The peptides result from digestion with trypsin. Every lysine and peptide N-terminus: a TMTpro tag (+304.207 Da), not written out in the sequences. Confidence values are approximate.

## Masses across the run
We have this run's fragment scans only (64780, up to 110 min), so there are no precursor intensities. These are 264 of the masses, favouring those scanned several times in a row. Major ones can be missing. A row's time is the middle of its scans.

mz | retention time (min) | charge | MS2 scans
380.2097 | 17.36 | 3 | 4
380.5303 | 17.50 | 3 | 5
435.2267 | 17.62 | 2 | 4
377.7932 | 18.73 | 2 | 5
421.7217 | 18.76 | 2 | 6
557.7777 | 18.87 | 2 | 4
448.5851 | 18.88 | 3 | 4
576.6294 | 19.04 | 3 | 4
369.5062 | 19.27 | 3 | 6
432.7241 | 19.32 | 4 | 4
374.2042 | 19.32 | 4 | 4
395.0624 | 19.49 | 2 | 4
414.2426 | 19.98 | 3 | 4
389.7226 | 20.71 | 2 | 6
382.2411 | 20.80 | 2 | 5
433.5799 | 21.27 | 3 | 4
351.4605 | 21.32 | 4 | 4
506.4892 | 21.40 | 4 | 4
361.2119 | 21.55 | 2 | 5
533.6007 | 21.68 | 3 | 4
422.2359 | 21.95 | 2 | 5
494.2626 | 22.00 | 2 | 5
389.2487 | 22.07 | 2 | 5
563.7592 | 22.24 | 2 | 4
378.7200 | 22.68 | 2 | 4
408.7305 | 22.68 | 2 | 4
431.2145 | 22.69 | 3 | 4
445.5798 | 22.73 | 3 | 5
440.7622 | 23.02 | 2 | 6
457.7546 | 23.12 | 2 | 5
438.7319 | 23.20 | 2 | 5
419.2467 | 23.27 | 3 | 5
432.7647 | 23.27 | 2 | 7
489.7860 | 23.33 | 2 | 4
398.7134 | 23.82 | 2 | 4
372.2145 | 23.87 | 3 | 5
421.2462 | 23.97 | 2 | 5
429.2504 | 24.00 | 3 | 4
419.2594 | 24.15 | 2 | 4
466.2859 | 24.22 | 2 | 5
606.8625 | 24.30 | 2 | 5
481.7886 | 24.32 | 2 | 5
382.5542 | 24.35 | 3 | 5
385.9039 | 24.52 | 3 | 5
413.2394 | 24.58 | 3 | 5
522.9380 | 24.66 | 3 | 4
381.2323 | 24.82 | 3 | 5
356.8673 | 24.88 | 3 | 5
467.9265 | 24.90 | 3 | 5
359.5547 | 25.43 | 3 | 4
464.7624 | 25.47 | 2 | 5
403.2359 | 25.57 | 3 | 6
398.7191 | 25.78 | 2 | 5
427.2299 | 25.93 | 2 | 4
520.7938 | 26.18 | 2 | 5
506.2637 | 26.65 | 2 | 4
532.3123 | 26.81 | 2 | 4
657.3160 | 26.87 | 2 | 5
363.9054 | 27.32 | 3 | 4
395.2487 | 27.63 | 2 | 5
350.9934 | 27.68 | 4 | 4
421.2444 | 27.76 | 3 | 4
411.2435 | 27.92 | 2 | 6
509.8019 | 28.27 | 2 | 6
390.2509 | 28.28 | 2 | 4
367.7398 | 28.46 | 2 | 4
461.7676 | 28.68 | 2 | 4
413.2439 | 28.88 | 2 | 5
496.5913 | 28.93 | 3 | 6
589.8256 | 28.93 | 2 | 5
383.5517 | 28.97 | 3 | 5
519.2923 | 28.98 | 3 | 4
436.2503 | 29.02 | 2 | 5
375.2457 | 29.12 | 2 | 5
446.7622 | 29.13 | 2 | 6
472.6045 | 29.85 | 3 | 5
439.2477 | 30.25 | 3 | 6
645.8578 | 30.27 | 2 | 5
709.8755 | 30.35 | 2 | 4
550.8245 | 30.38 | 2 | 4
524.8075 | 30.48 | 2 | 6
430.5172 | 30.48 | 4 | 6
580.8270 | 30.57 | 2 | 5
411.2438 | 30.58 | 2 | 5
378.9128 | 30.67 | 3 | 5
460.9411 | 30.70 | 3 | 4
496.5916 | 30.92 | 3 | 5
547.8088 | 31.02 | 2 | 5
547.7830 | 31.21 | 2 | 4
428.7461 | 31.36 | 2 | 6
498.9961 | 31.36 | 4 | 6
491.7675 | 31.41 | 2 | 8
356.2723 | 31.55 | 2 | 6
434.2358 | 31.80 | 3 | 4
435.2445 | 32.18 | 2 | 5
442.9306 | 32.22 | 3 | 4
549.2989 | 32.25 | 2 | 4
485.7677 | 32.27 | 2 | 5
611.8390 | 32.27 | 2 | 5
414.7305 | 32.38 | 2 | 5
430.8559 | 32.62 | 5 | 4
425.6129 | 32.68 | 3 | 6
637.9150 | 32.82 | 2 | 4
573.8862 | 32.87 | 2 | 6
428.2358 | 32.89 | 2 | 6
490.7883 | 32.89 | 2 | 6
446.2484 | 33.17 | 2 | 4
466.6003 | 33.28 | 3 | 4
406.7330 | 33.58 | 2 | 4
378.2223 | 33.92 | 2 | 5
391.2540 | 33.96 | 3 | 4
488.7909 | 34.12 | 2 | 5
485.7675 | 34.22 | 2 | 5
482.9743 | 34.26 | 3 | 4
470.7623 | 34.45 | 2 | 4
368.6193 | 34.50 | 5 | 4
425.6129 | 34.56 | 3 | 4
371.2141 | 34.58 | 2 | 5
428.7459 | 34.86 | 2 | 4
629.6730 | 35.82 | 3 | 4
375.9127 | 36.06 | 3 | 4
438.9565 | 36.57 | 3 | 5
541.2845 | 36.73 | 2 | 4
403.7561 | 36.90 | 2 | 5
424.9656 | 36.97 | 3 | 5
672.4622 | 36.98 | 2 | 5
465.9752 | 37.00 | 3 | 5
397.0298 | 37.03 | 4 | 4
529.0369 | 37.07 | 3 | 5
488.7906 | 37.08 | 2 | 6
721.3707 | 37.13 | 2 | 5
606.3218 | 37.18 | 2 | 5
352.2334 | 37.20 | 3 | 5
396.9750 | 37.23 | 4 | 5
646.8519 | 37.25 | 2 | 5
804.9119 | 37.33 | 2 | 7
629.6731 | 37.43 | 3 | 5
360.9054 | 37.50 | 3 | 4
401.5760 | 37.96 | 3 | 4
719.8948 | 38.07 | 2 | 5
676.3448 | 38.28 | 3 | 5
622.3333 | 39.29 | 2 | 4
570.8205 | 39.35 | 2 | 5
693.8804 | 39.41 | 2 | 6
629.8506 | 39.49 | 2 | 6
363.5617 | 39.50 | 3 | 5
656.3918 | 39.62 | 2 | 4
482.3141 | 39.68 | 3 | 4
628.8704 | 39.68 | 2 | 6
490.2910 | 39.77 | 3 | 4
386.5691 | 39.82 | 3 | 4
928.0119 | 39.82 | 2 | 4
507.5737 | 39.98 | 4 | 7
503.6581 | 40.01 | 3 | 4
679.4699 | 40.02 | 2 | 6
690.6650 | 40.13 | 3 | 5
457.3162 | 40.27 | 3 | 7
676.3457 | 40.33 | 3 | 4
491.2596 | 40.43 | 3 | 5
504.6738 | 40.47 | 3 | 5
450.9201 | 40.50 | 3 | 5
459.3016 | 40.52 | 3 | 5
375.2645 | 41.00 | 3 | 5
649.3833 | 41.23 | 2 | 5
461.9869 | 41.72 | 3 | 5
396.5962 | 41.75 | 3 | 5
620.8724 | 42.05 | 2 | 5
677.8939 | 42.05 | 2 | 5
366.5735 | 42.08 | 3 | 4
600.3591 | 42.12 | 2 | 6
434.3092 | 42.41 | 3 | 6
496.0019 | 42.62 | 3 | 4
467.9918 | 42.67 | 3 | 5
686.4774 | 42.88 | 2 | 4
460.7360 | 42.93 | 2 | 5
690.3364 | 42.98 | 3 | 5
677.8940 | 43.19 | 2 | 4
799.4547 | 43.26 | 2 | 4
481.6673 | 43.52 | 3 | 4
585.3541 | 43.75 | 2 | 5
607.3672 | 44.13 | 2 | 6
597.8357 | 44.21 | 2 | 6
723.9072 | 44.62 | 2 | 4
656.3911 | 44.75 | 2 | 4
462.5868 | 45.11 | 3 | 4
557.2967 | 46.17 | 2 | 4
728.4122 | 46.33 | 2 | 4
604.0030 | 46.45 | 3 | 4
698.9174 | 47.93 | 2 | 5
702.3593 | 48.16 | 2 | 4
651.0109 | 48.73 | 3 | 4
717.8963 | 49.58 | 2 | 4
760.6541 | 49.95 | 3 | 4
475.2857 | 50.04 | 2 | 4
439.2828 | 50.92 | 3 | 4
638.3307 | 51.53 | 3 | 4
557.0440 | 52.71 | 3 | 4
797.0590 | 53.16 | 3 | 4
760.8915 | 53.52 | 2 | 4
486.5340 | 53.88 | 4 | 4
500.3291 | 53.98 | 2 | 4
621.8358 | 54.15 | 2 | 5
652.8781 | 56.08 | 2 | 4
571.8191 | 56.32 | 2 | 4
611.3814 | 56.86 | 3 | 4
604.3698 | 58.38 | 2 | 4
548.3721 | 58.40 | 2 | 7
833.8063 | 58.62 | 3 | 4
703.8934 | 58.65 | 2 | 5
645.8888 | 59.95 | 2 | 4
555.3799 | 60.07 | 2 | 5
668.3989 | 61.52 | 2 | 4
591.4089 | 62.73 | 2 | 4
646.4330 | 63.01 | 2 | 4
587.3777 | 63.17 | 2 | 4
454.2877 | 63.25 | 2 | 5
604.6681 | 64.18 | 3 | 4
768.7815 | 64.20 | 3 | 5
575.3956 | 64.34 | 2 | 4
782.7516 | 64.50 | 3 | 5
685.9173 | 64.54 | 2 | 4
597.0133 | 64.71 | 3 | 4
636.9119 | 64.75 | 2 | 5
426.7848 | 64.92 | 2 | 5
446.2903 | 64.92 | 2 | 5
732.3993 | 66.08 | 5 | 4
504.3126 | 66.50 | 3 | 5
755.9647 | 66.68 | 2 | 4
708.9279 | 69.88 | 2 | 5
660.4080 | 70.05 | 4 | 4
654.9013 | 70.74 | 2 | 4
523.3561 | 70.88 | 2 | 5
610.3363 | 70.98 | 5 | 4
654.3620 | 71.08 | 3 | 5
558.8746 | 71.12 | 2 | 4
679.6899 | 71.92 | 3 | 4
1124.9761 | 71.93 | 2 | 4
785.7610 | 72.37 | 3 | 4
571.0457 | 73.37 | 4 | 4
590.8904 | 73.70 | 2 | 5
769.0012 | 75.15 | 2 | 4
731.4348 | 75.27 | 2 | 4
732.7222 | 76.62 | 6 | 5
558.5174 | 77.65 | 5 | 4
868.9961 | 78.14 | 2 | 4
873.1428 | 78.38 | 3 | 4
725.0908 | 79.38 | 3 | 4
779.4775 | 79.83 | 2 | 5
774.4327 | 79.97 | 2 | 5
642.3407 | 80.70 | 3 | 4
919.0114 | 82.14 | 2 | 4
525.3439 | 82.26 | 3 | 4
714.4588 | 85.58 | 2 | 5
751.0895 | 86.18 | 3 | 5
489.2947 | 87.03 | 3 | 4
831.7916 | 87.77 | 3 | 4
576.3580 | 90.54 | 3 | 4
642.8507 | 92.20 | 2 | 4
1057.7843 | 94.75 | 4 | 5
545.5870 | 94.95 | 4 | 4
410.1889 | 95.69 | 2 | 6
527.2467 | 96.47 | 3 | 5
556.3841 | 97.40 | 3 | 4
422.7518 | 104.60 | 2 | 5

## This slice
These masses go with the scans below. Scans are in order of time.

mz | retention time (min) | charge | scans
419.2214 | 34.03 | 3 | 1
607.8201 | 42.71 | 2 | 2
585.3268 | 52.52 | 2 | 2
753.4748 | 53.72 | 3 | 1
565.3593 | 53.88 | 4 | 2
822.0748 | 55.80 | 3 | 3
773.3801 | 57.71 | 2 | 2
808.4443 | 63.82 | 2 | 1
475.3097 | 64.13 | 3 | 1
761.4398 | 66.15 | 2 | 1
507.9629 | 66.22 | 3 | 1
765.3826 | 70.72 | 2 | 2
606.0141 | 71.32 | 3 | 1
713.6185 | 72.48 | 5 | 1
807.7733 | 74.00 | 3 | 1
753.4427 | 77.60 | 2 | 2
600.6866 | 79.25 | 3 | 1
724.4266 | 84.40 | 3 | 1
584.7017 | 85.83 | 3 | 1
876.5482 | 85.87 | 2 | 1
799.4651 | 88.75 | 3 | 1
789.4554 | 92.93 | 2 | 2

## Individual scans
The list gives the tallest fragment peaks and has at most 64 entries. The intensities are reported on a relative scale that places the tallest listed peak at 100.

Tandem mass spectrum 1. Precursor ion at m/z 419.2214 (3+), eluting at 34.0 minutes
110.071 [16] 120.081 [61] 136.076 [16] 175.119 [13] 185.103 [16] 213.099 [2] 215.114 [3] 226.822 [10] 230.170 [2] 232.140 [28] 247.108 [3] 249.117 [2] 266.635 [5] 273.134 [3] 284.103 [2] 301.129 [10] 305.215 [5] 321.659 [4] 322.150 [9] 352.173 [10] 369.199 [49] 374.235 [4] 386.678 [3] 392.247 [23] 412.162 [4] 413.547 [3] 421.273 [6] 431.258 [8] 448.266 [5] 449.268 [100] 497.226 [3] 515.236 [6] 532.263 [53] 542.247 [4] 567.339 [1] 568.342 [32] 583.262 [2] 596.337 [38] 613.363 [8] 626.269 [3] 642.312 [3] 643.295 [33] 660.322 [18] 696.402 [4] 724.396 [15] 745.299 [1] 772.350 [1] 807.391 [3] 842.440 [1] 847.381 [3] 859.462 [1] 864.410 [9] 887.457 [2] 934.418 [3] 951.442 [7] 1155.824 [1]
Peptide: SGFQYHGR (confidence 99%)
Annotation:
449.27 b2
120.08 imm. F
532.26 y4
369.20 y3
596.34 b3
643.30 y5-NH3
568.34 a3
232.14 y2
392.25 b1
660.32 y5
110.07 imm. H
136.08 imm. Y
185.10 y3^2+
724.40 b4
175.12 y1
301.13 YH internal
352.17 y3-NH3
864.41 y7
322.15 y5-NH3^2+
431.26 b2-H2O
421.27 a2
515.24 y4-NH3
266.64 y4^2+
305.22 tag ion
696.40 a4
273.13 YH-CO internal
847.38 y7-NH3
413.55 precursor-NH3^3+
807.39 y6
215.11 y2-NH3
887.46 b5
859.46 a5

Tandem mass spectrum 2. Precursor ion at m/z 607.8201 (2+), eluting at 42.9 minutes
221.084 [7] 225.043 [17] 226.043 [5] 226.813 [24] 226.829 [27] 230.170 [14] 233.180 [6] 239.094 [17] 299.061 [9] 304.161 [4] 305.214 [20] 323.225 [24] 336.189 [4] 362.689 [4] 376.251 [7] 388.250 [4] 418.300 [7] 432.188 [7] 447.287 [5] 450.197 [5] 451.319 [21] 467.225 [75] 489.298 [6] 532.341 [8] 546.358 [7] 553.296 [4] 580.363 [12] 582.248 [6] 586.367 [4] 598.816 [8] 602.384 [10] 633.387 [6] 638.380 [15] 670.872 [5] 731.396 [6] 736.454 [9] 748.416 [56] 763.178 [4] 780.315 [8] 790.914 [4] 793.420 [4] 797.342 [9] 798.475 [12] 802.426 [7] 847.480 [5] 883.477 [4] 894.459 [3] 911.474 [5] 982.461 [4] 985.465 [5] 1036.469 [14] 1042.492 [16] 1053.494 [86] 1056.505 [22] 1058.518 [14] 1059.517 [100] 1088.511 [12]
Peptide: LNTDYER (confidence 95%)
Annotation:
467.23 y3
748.42 b4
305.21 tag ion
797.34 y6
532.34 b2
598.82 precursor-H2O^2+
780.32 y6-NH3
418.30 b1
582.25 y4
633.39 b3
450.20 y3-NH3
911.47 b5
304.16 y2
894.46 b5-NH3

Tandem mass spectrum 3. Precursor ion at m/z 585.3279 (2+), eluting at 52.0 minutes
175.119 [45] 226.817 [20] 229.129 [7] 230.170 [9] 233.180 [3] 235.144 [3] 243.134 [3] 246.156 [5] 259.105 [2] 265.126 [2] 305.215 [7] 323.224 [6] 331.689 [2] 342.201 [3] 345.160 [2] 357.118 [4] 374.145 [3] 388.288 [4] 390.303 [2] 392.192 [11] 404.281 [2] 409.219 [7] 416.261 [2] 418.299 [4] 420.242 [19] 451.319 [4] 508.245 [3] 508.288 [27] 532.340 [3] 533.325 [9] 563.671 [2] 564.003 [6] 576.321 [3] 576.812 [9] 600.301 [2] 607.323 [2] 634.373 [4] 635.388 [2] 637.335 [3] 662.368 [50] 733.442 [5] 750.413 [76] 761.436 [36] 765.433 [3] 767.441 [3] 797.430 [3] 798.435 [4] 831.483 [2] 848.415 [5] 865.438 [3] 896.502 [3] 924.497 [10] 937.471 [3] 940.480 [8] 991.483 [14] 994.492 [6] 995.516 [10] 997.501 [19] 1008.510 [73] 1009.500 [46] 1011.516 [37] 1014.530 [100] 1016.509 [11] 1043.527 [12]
Peptide: DIEVYAR (confidence 99%)
Annotation:
750.41 y6
662.37 b3
175.12 y1
761.44 b4
508.29 y4
420.24 b1
392.19 y3-NH3
924.50 b5
533.33 b2
576.81 precursor-NH3^2+
409.22 y3
305.22 tag ion
229.13 y2-NH3
733.44 a4
246.16 y2
634.37 a3
243.13 IE internal
637.34 y5
342.20 IEV internal
576.32 precursor-H2O^2+
896.50 a5

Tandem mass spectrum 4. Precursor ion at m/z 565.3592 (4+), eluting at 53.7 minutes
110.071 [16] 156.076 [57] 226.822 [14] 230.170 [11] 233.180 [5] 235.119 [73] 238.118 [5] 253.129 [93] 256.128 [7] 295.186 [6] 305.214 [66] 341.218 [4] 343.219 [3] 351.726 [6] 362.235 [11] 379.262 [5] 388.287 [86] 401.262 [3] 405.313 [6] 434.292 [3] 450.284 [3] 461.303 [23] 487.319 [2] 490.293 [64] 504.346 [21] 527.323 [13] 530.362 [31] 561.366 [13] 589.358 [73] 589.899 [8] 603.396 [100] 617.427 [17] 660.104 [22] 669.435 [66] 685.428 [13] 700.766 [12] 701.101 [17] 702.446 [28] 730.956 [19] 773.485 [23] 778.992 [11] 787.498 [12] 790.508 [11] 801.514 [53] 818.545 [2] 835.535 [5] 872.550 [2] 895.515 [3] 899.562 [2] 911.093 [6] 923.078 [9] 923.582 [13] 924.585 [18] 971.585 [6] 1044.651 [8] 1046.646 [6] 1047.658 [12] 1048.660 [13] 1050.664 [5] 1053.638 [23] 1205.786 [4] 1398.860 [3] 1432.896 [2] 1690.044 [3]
Peptide: GQVLAKPGTIKPH (confidence 99%)
Annotation:
603.40 b6^2+
253.13 y2
235.12 y2-H2O
589.36 b3
669.44 b11^3+
305.21 tag ion
490.29 b2
156.08 y1
801.51 PGTIK internal
530.36 KP internal
702.45 b4
773.49 b5
1053.64 y7
504.35 AK internal
730.96 b9^2+
617.43 LAK internal
110.07 imm. H
561.37 a3
527.32 y7^2+
685.43 y3
787.50 b10^2+
778.99 y9^2+
362.24 b1
256.13 PGT internal
238.12 PGT-H2O internal
835.54 y10^2+
341.22 QVL internal
1205.79 b6
343.22 y3^2+
450.28 y5^2+
899.56 y5

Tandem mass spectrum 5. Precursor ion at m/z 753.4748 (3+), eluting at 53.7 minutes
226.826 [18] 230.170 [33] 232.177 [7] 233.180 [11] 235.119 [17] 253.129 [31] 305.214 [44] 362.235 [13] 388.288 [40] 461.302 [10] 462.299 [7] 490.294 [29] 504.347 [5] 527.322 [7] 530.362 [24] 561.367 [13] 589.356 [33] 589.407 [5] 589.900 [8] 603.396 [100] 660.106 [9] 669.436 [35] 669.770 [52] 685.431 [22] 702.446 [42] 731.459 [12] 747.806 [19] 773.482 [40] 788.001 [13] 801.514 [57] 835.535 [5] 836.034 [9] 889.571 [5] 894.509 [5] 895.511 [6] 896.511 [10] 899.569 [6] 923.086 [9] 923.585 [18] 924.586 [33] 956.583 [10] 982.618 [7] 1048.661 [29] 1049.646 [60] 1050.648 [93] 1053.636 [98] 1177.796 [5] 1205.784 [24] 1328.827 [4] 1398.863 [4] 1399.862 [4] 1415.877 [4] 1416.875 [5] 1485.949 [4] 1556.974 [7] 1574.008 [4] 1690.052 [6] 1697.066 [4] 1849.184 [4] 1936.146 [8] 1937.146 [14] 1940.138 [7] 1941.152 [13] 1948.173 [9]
The same neutral mass as scan 4, at another charge and at about the same time. Shared peaks include scan 4's b6, b6^2+, y2, y3, y5, y7, y7^2+ and y10^2+.
Peptide: GQVLAKPGTIKPH (confidence 99%)
Annotation:
603.40 b6^2+
1053.64 y7
801.51 PGTIK internal
305.21 tag ion
702.45 b4
773.48 b5
253.13 y2
490.29 b2
1205.78 b6
685.43 y3
747.81 precursor-NH3^3+
235.12 y2-H2O
362.24 b1
561.37 a3
956.58 y6
836.03 y10^2+ isotope
462.30 a2
1556.97 y9
527.32 y7^2+
899.57 y5
1177.80 a6
835.54 y10^2+
1485.95 y8

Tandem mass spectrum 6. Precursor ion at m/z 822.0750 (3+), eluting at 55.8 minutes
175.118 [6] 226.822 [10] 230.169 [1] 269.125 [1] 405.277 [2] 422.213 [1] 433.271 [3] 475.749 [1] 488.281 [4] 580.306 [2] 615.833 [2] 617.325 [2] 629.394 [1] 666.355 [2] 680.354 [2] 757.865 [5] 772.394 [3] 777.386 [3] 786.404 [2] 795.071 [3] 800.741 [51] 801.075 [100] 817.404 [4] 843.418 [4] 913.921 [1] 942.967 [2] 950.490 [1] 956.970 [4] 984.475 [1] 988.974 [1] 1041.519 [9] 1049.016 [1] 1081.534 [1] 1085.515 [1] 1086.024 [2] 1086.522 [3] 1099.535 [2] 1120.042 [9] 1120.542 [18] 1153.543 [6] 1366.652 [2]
Peptide: QM(ox)LQEMGREPTPEELAER (confidence 99%)
Annotation:
801.08 precursor-CH4SO^3+ isotope
800.74 precursor-CH4SO^3+
1120.54 b7-H2O
1041.52 y9
175.12 y1
1153.54 y10-NH3
757.87 y13^2+
488.28 y4
843.42 y7
433.27 b1
617.33 y5
405.28 a1
1366.65 y12-NH3
580.31 b2
422.21 y7^2+
950.49 b5
1081.53 b6
988.97 b14^2+
629.39 b3-CH4SO

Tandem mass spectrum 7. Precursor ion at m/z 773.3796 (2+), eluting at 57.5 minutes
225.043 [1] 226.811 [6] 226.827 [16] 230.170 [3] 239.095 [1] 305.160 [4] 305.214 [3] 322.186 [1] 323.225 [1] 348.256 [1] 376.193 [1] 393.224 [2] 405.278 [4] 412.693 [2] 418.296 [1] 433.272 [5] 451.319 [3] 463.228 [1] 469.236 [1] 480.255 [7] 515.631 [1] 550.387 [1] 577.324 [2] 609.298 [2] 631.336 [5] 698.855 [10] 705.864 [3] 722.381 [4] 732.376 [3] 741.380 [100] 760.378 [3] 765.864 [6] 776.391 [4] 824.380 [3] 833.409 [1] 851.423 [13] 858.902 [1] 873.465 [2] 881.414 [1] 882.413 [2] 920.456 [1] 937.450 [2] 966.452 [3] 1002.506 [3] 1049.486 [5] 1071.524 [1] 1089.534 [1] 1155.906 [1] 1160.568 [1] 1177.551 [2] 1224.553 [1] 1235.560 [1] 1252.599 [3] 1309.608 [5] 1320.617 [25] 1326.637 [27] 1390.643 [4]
Peptide: QM(ox)DELESAFR (confidence 99%)
Annotation:
741.38 precursor-CH4SO^2+
851.42 y7
480.26 y4
1049.49 b6-NH3
433.27 b1
631.34 b3-CH4SO
722.38 y6
305.16 y2-NH3
405.28 a1
824.38 b4
305.21 tag ion
966.45 y8
760.38 b4-CH4SO
1002.51 b6-CH4SO
393.22 y3
873.47 b5-CH4SO
937.45 b5
609.30 y5
833.41 y7-H2O
1089.53 b7-CH4SO
322.19 y2
1160.57 b8-CH4SO
463.23 y4-NH3
376.19 y3-NH3

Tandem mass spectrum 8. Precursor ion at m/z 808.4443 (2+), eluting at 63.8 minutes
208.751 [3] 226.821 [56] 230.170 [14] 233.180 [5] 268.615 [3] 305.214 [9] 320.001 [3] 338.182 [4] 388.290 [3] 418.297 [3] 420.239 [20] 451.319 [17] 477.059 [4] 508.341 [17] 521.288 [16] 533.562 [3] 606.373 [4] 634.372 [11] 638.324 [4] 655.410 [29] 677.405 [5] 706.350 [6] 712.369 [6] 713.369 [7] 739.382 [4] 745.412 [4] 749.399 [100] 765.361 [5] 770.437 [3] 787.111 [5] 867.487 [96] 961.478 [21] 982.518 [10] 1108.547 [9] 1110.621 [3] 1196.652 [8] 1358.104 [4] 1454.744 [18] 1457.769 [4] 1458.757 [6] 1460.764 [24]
Peptide: DTLDPDFGK (confidence 99%)
Annotation:
749.40 b4
867.49 y5
655.41 y3
961.48 b6
420.24 b1
451.32 y1
508.34 y2
521.29 b2
634.37 b3
982.52 y6
305.21 tag ion
1108.55 b7
1196.65 y8
606.37 a3
770.44 y4

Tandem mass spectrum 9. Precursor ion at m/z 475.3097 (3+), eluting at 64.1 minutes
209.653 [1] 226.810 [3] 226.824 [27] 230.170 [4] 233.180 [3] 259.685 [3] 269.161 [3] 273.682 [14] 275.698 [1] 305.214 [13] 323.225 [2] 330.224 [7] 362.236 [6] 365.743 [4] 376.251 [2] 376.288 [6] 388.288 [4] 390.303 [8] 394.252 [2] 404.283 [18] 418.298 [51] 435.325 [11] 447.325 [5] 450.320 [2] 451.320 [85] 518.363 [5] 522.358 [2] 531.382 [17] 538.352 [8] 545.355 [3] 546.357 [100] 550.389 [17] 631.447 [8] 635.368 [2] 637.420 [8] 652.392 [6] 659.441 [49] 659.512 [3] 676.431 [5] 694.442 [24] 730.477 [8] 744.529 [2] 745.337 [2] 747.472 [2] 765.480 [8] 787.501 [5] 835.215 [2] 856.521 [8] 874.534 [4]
Peptide: LQLAGSVK (confidence 99%)
Annotation:
546.36 b2
451.32 y1
418.30 b1
659.44 b3
694.44 y4
550.39 y2
305.21 tag ion
637.42 y3
631.45 a3
856.52 b6-H2O
390.30 a1
765.48 y5
730.48 b4
676.43 y4-H2O
518.36 a2
787.50 b5
874.53 b6
747.47 y5-H2O
275.70 y2^2+

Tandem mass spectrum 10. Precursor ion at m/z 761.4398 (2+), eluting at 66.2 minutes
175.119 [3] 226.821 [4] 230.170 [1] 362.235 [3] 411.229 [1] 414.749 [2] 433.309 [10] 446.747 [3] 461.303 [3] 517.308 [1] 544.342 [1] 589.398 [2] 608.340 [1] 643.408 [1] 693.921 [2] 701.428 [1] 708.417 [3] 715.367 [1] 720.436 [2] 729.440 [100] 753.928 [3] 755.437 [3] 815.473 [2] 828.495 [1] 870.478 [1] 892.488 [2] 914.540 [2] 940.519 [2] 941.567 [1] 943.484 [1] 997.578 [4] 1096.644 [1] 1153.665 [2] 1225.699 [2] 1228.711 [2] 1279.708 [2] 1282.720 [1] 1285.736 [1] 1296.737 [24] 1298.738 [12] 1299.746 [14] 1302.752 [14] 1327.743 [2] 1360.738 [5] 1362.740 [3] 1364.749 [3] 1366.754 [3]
Peptide: GVM(ox)VNALSLAAR (confidence 90%)
Annotation:
729.44 precursor-CH4SO^2+
433.31 a2
997.58 y10-CH4SO
461.30 b2
175.12 y1
362.24 b1
914.54 y9
815.47 y8
892.49 b6
608.34 b3
544.34 b3-CH4SO
1096.64 y11-CH4SO
701.43 y7
643.41 b4-CH4SO
517.31 y5
941.57 b7-CH4SO

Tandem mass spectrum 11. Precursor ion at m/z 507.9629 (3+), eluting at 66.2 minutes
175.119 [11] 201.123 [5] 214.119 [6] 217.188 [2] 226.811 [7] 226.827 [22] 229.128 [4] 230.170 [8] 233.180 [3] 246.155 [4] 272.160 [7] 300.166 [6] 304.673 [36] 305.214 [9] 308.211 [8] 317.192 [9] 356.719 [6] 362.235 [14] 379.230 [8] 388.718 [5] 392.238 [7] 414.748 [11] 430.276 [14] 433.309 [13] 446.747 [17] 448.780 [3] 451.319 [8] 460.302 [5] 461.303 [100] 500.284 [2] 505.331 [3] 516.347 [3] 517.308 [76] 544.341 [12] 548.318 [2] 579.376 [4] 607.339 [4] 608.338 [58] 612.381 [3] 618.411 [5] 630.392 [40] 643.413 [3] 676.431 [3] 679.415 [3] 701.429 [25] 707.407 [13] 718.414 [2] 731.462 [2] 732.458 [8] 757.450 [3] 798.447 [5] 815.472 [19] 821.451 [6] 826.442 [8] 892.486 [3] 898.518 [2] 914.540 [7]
Same neutral mass as scan 10, at another charge and at about the same time. Recurring here: that scan's b2, b3, b6, y1, y5, y7, y8 and y9.
Peptide: GVM(ox)VNALSLAAR (confidence 99%)
Annotation:
461.30 b2
517.31 y5
608.34 b3
630.39 y6
701.43 y7
815.47 y8
362.24 b1
430.28 y4
433.31 a2
707.41 b4
544.34 b3-CH4SO
175.12 y1
305.21 tag ion
317.19 y3
914.54 y9
272.16 ALS internal
214.12 VN internal
300.17 y3-NH3
821.45 b5
798.45 y8-NH3
201.12 LS internal
229.13 y2-NH3
246.16 y2
892.49 b6
643.41 b4-CH4SO
757.45 b5-CH4SO
612.38 y6-H2O
679.42 a4
500.28 y5-NH3

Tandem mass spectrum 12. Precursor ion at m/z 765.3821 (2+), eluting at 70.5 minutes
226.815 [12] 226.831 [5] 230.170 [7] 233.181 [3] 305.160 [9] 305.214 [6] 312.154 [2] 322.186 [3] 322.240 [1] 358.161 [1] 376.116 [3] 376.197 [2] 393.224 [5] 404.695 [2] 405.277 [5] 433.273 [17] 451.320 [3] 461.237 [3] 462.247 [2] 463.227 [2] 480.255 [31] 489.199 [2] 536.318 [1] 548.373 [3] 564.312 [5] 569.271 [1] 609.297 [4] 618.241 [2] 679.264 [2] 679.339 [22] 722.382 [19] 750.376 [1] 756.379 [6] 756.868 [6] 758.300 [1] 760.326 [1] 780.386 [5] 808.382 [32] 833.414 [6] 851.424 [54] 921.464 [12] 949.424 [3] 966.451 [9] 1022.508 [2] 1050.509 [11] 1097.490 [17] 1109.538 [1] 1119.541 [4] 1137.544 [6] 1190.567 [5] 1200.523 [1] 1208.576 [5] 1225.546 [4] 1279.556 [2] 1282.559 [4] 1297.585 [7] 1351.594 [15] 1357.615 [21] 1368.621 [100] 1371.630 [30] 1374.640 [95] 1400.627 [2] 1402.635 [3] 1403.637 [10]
Compared with scan 7, this peptide measures about 15.99 Da lighter. Shared peaks include that scan's b1, y2, y3, y4, y5, y6, y7 and y8. Moved by the same mass: that scan's b4 to 808.38, b5 to 921.46.
Peptide: QMDELESAFR (confidence 99%)
Annotation:
851.42 y7
808.38 b4
480.26 y4
679.34 b3
722.38 y6
1097.49 y9
433.27 b1
921.46 b5
1050.51 b6
966.45 y8
305.16 y2-NH3
305.21 tag ion
1137.54 b7
756.38 precursor-H2O^2+
833.41 y7-H2O
756.87 precursor-NH3^2+
564.31 b2
393.22 y3
1208.58 b8
1190.57 b8-H2O
405.28 a1
780.39 a4
609.30 y5
949.42 y8-NH3
322.19 y2
376.12 MDE internal
376.20 y3-NH3
462.25 y4-H2O
463.23 y4-NH3
489.20 MDEL internal
1022.51 a6
536.32 a2
1109.54 a7
358.16 DEL internal

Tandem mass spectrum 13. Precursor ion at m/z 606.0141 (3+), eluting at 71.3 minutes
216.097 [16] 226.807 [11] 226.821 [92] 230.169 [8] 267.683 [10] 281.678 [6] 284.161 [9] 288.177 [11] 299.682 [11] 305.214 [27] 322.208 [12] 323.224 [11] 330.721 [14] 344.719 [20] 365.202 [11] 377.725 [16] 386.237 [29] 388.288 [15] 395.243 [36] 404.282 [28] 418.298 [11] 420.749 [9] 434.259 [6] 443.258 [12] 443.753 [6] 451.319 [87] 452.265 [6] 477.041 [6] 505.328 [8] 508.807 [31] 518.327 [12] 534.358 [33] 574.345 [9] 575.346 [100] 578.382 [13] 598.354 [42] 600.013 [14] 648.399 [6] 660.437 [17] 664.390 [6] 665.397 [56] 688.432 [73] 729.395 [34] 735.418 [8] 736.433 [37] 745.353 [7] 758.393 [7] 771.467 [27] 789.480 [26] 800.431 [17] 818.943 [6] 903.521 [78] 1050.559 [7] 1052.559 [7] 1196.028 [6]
Peptide: VNGITNLAMM(ox)K (confidence 99%)
Annotation:
575.35 b3
451.32 y1
903.52 b6
688.43 b4
665.40 y3-CH4SO
598.35 y2
736.43 y4-CH4SO
729.40 y3
534.36 y2-CH4SO
404.28 b1
771.47 b5-H2O
305.21 tag ion
789.48 b5
660.44 a4
800.43 y4
216.10 TN internal
600.01 precursor-H2O^3+
518.33 b2
299.68 y2^2+
365.20 y3^2+
267.68 y2-CH4SO^2+

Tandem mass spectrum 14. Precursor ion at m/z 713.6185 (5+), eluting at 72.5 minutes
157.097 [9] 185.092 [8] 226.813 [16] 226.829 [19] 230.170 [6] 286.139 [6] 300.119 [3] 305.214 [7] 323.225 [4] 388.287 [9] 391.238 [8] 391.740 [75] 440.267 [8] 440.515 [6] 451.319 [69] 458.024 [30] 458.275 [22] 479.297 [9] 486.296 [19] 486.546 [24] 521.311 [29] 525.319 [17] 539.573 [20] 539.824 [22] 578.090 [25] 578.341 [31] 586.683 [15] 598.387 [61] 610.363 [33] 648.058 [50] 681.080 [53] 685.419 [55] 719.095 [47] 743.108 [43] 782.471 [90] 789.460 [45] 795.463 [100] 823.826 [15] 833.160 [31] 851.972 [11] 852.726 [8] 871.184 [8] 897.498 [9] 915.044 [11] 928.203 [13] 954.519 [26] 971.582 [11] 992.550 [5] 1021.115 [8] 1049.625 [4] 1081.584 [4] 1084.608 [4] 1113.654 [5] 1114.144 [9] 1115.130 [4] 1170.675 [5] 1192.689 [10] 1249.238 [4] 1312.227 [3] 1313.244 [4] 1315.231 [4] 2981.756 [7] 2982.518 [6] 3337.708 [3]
Peptide: RFQQAGHKPVALVGGATGLIGDPSFK (confidence 99%)
Annotation:
795.46 b18^3+
782.47 y4
391.74 y4^2+
451.32 y1
598.39 y2
685.42 y3
681.08 b13^3+
648.06 b12^3+
719.10 b15^3+
610.36 b11^3+
833.16 b19^3+
521.31 b8^3+
954.52 y6
586.68 b10^3+
928.20 b22^3+
971.58 b12^2+
915.04 b11^2+
1192.69 b18^2+
897.50 y5
157.10 VG internal
185.09 PS internal
1021.12 b13^2+
305.21 tag ion
286.14 IGD internal
992.55 b6
1113.65 b16^2+
1049.63 b14^2+
1249.24 b19^2+
300.12 DPS internal

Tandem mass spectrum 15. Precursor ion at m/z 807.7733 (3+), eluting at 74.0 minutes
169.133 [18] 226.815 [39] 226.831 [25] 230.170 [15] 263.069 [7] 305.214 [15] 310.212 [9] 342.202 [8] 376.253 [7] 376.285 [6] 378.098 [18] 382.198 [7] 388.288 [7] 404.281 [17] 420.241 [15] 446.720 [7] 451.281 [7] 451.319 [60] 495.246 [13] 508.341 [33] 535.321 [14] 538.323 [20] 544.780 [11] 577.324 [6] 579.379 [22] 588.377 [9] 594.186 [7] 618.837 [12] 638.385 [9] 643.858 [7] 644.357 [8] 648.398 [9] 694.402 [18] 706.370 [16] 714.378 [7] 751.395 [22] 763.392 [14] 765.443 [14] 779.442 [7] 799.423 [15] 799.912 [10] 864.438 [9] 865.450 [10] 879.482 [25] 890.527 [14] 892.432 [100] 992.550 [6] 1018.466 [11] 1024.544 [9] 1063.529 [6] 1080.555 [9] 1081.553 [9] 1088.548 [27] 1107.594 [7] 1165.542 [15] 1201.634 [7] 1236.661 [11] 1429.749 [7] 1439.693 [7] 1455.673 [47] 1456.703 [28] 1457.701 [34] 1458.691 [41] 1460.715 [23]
Peptide: ASNQ(deam)GEPVILDINADAGK (confidence 90%) / ASN(deam)QGEPVILDINADAGK (confidence 10%)
Annotation for the first candidate:
892.43 b6
451.32 y1
508.34 y2
1088.55 b8
879.48 y6
579.38 y3
538.32 PVILD internal
694.40 y4
706.37 b4
305.21 tag ion
763.39 b5
765.44 y5
310.21 PVI internal
864.44 a6
342.20 ILD internal
376.25 b1
1201.63 b9
1107.59 y8
1429.75 b11
577.32 b3

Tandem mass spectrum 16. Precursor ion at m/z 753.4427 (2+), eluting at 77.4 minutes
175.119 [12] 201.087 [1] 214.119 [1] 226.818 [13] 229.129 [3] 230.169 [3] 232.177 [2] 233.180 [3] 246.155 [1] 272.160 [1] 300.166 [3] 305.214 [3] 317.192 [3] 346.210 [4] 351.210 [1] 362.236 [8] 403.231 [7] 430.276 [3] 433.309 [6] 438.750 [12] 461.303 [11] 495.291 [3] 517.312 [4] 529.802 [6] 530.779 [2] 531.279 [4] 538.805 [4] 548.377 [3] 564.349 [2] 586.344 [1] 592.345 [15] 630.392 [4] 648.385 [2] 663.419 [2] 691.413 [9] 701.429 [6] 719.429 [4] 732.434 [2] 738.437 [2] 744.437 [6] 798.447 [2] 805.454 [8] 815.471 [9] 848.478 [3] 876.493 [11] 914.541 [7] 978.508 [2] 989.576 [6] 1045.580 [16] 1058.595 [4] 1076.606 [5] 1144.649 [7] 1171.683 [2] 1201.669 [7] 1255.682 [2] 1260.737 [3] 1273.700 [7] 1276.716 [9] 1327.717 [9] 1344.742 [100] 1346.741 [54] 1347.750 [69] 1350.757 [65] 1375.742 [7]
Against scan 10, the neutral mass is about 15.99 Da lighter. The peaks in common include that scan's b1, b2, y1, y5, y7, y8 and y9. Shifted by that mass: scan 10's b3 to 592.35, b6 to 876.49.
Peptide: GVMVNALSLAAR (confidence 99%)
Annotation:
1045.58 y10
592.35 b3
175.12 y1
461.30 b2
876.49 b6
815.47 y8
691.41 b4
362.24 b1
805.45 b5
914.54 y9
1144.65 y11
989.58 b7
433.31 a2
701.43 y7
744.44 precursor-H2O^2+
1076.61 b8
1058.60 b8-H2O
630.39 y6
517.31 y5
229.13 y2-NH3
1260.74 b10
300.17 y3-NH3
317.19 y3
305.21 tag ion
430.28 y4
798.45 y8-NH3
1171.68 b9-H2O
564.35 a3
663.42 a4
246.16 y2
272.16 ALS internal

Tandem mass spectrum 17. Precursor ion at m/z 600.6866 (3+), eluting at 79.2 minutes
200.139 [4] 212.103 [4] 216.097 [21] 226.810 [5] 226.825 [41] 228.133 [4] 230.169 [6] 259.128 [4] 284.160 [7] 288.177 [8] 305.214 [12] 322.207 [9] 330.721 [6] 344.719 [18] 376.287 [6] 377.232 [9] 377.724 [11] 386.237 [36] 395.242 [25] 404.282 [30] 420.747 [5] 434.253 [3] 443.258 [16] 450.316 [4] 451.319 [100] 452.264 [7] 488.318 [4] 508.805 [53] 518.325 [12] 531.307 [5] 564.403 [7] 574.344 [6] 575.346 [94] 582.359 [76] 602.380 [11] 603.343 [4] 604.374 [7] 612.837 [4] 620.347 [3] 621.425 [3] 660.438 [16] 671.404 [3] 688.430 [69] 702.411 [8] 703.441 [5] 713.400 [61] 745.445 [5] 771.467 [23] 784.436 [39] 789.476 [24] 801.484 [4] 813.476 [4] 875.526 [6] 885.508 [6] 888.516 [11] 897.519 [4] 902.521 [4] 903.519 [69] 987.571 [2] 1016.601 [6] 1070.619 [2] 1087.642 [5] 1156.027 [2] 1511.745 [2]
Relative to scan 13, the neutral mass is about 15.98 Da lighter. Recurring here: scan 13's b1, b2, b3, b4, b5, b6 and y1. Moved by the same mass: that scan's y2 to 582.36, y3 to 713.40, y4 to 784.44.
Peptide: VNGITNLAMMK (confidence 90%)
Annotation:
451.32 y1
575.35 b3
582.36 y2
903.52 b6
688.43 b4
713.40 y3
784.44 y4
404.28 b1
789.48 b5
771.47 b5-H2O
216.10 TN internal
660.44 a4
305.21 tag ion
518.33 b2
376.29 a1
1016.60 b7
885.51 b6-H2O
875.53 a6
1087.64 b8
200.14 NL-CO internal
897.52 y5
228.13 NL internal
671.40 b4-NH3
1070.62 b8-NH3

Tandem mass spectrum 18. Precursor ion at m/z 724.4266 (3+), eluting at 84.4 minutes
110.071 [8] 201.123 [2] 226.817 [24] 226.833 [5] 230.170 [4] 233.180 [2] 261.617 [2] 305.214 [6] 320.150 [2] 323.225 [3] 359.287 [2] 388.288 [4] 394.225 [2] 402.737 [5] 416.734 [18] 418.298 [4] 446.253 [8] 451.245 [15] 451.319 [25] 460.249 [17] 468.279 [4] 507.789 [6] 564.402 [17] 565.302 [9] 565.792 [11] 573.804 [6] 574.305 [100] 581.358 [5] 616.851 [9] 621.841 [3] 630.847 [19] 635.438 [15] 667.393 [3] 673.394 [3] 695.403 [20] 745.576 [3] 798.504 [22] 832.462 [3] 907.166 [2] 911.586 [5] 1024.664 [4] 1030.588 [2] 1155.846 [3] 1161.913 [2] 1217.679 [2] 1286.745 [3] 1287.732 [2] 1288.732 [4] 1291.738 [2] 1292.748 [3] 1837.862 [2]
Peptide: YINHSIDLIYAIK (confidence 99%)
Annotation:
574.31 b7^2+
451.32 y1
798.50 y4
695.40 b3
630.85 b8^2+
416.73 b4^2+
460.25 b5^2+
564.40 y2
451.25 b5-H2O^2+
635.44 y3
565.79 b7-NH3^2+
565.30 b7-H2O^2+
110.07 imm. H
507.79 b6-H2O^2+
305.21 tag ion
581.36 b2
911.59 y5
468.28 b1
1024.66 y6
832.46 b4
621.84 b8-H2O^2+
201.12 SI internal

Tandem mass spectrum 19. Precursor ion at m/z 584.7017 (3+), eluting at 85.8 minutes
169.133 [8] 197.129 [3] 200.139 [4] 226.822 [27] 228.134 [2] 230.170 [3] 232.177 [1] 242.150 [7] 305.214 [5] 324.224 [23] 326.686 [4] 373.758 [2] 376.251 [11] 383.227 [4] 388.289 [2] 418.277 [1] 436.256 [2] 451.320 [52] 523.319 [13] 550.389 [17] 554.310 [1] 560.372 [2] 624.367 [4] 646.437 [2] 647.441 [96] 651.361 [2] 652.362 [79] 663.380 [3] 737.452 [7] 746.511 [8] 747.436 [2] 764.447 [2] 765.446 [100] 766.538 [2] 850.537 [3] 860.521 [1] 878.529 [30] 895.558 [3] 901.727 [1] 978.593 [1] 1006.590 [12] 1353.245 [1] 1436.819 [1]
Peptide: AFELIQVPVK (confidence 99%)
Annotation:
765.45 b4
647.44 y3
652.36 b3
451.32 y1
878.53 b5
324.22 y3^2+
550.39 y2
523.32 b2
1006.59 b6
376.25 b1
169.13 VP-CO internal
746.51 y4
737.45 a4
242.15 IQ internal
305.21 tag ion
624.37 a3
200.14 QV-CO internal
197.13 VP internal
850.54 a5
747.44 b4-H2O
373.76 y4^2+
228.13 QV internal
978.59 a6
860.52 b5-H2O

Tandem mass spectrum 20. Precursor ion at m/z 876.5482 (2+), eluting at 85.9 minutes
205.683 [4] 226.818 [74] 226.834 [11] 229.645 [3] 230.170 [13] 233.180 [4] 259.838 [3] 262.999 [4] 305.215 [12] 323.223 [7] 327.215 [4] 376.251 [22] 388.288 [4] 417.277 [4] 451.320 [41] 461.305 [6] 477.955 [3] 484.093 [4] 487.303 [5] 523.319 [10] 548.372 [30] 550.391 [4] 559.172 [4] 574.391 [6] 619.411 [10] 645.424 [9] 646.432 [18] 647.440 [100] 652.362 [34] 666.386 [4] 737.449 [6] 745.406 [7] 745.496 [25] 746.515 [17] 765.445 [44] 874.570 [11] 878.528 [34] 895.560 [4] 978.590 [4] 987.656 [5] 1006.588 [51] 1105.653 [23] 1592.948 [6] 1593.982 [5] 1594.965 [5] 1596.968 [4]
The same neutral mass as scan 19, in a different charge state and at about the same time. The peaks in common include that scan's b3, b4, b5, b6, y1, y2, y3 and y4.
Peptide: AFELIQVPVK (confidence 99%)
Annotation:
647.44 y3
1006.59 b6
765.45 b4
451.32 y1
878.53 b5
652.36 b3
1105.65 b7
376.25 b1
746.52 y4
305.22 tag ion
874.57 y5
523.32 b2
737.45 a4
987.66 y6
550.39 y2
978.59 a6

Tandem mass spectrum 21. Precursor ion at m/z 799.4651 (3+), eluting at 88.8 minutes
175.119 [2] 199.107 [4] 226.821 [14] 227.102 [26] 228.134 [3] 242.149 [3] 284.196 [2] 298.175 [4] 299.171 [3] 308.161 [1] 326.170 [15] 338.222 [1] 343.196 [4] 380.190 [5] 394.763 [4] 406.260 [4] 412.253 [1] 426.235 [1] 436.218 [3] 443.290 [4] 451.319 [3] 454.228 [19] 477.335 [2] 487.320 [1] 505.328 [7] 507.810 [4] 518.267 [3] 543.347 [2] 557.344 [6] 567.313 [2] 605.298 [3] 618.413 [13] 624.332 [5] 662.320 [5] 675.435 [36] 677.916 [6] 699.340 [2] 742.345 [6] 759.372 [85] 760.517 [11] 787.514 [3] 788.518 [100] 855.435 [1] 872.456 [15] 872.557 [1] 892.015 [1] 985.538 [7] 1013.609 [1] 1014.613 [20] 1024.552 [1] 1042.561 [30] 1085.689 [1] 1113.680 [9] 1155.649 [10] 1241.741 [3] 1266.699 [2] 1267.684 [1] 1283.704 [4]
Peptide: TVLGLPEVQLGLLPGSGGTQR (confidence 99%)
Annotation:
788.52 b5
759.37 y8
675.44 b4
1042.56 y11
227.10 PE internal
1014.61 b7
454.23 PEVQ internal
326.17 PEV internal
872.46 y9
618.41 b3
1155.65 y12
1113.68 b8
985.54 y10
505.33 b2
742.35 y8-NH3
624.33 PEVQLG internal
380.19 y8^2+
662.32 y7
1283.70 y13
199.11 PE-CO internal
406.26 b1
299.17 QLG internal
242.15 QL internal
228.13 VQ internal
1241.74 b9
518.27 y5
605.30 y6
567.31 PEVQL internal
175.12 y1
284.20 LGL internal
477.34 a2
487.32 b2-H2O
308.16 PEV-H2O internal
1085.69 a8
855.44 y9-NH3
412.25 QLGL internal
1024.55 y11-H2O

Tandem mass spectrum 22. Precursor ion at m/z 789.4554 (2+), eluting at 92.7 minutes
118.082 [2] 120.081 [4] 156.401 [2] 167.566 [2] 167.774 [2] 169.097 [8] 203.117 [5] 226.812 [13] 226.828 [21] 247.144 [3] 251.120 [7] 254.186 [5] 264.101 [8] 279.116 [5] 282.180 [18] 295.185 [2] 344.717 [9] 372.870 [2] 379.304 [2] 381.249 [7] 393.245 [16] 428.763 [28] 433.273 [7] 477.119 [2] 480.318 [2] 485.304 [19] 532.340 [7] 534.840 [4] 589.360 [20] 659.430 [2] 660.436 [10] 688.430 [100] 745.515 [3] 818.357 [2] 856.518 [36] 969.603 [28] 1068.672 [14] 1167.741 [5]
Peptide: QVGVPALVVFMN (confidence 99%)
Annotation:
688.43 b4
856.52 b6
969.60 b7
589.36 b3
282.18 PAL internal
1068.67 b8
660.44 a4
169.10 PA internal
264.10 y2
433.27 b1
381.25 VPAL internal
251.12 FM-CO internal
532.34 b2
279.12 FM internal
1167.74 b9
120.08 imm. F
247.14 VF internal
480.32 PALVV internal

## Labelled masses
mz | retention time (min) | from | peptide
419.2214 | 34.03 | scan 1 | SGFQYHGR
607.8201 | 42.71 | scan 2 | LNTDYER
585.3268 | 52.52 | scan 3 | DIEVYAR
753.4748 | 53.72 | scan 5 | GQVLAKPGTIKPH
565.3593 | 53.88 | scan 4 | GQVLAKPGTIKPH
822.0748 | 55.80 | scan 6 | QM(ox)LQEMGREPTPEELAER
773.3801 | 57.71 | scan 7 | QM(ox)DELESAFR
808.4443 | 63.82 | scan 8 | DTLDPDFGK
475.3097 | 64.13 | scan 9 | LQLAGSVK
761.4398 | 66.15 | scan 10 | GVM(ox)VNALSLAAR
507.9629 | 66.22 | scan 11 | GVM(ox)VNALSLAAR
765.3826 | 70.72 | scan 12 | QMDELESAFR
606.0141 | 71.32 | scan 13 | VNGITNLAMM(ox)K
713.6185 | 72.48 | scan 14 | RFQQAGHKPVALVGGATGLIGDPSFK
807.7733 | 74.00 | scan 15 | ASNQ(deam)GEPVILDINADAGK (site uncertain)
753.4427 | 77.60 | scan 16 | GVMVNALSLAAR
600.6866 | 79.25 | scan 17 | VNGITNLAMMK
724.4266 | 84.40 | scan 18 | YINHSIDLIYAIK
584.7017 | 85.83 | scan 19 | AFELIQVPVK
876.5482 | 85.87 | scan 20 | AFELIQVPVK
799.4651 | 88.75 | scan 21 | TVLGLPEVQLGLLPGSGGTQR
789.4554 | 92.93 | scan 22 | QVGVPALVVFMN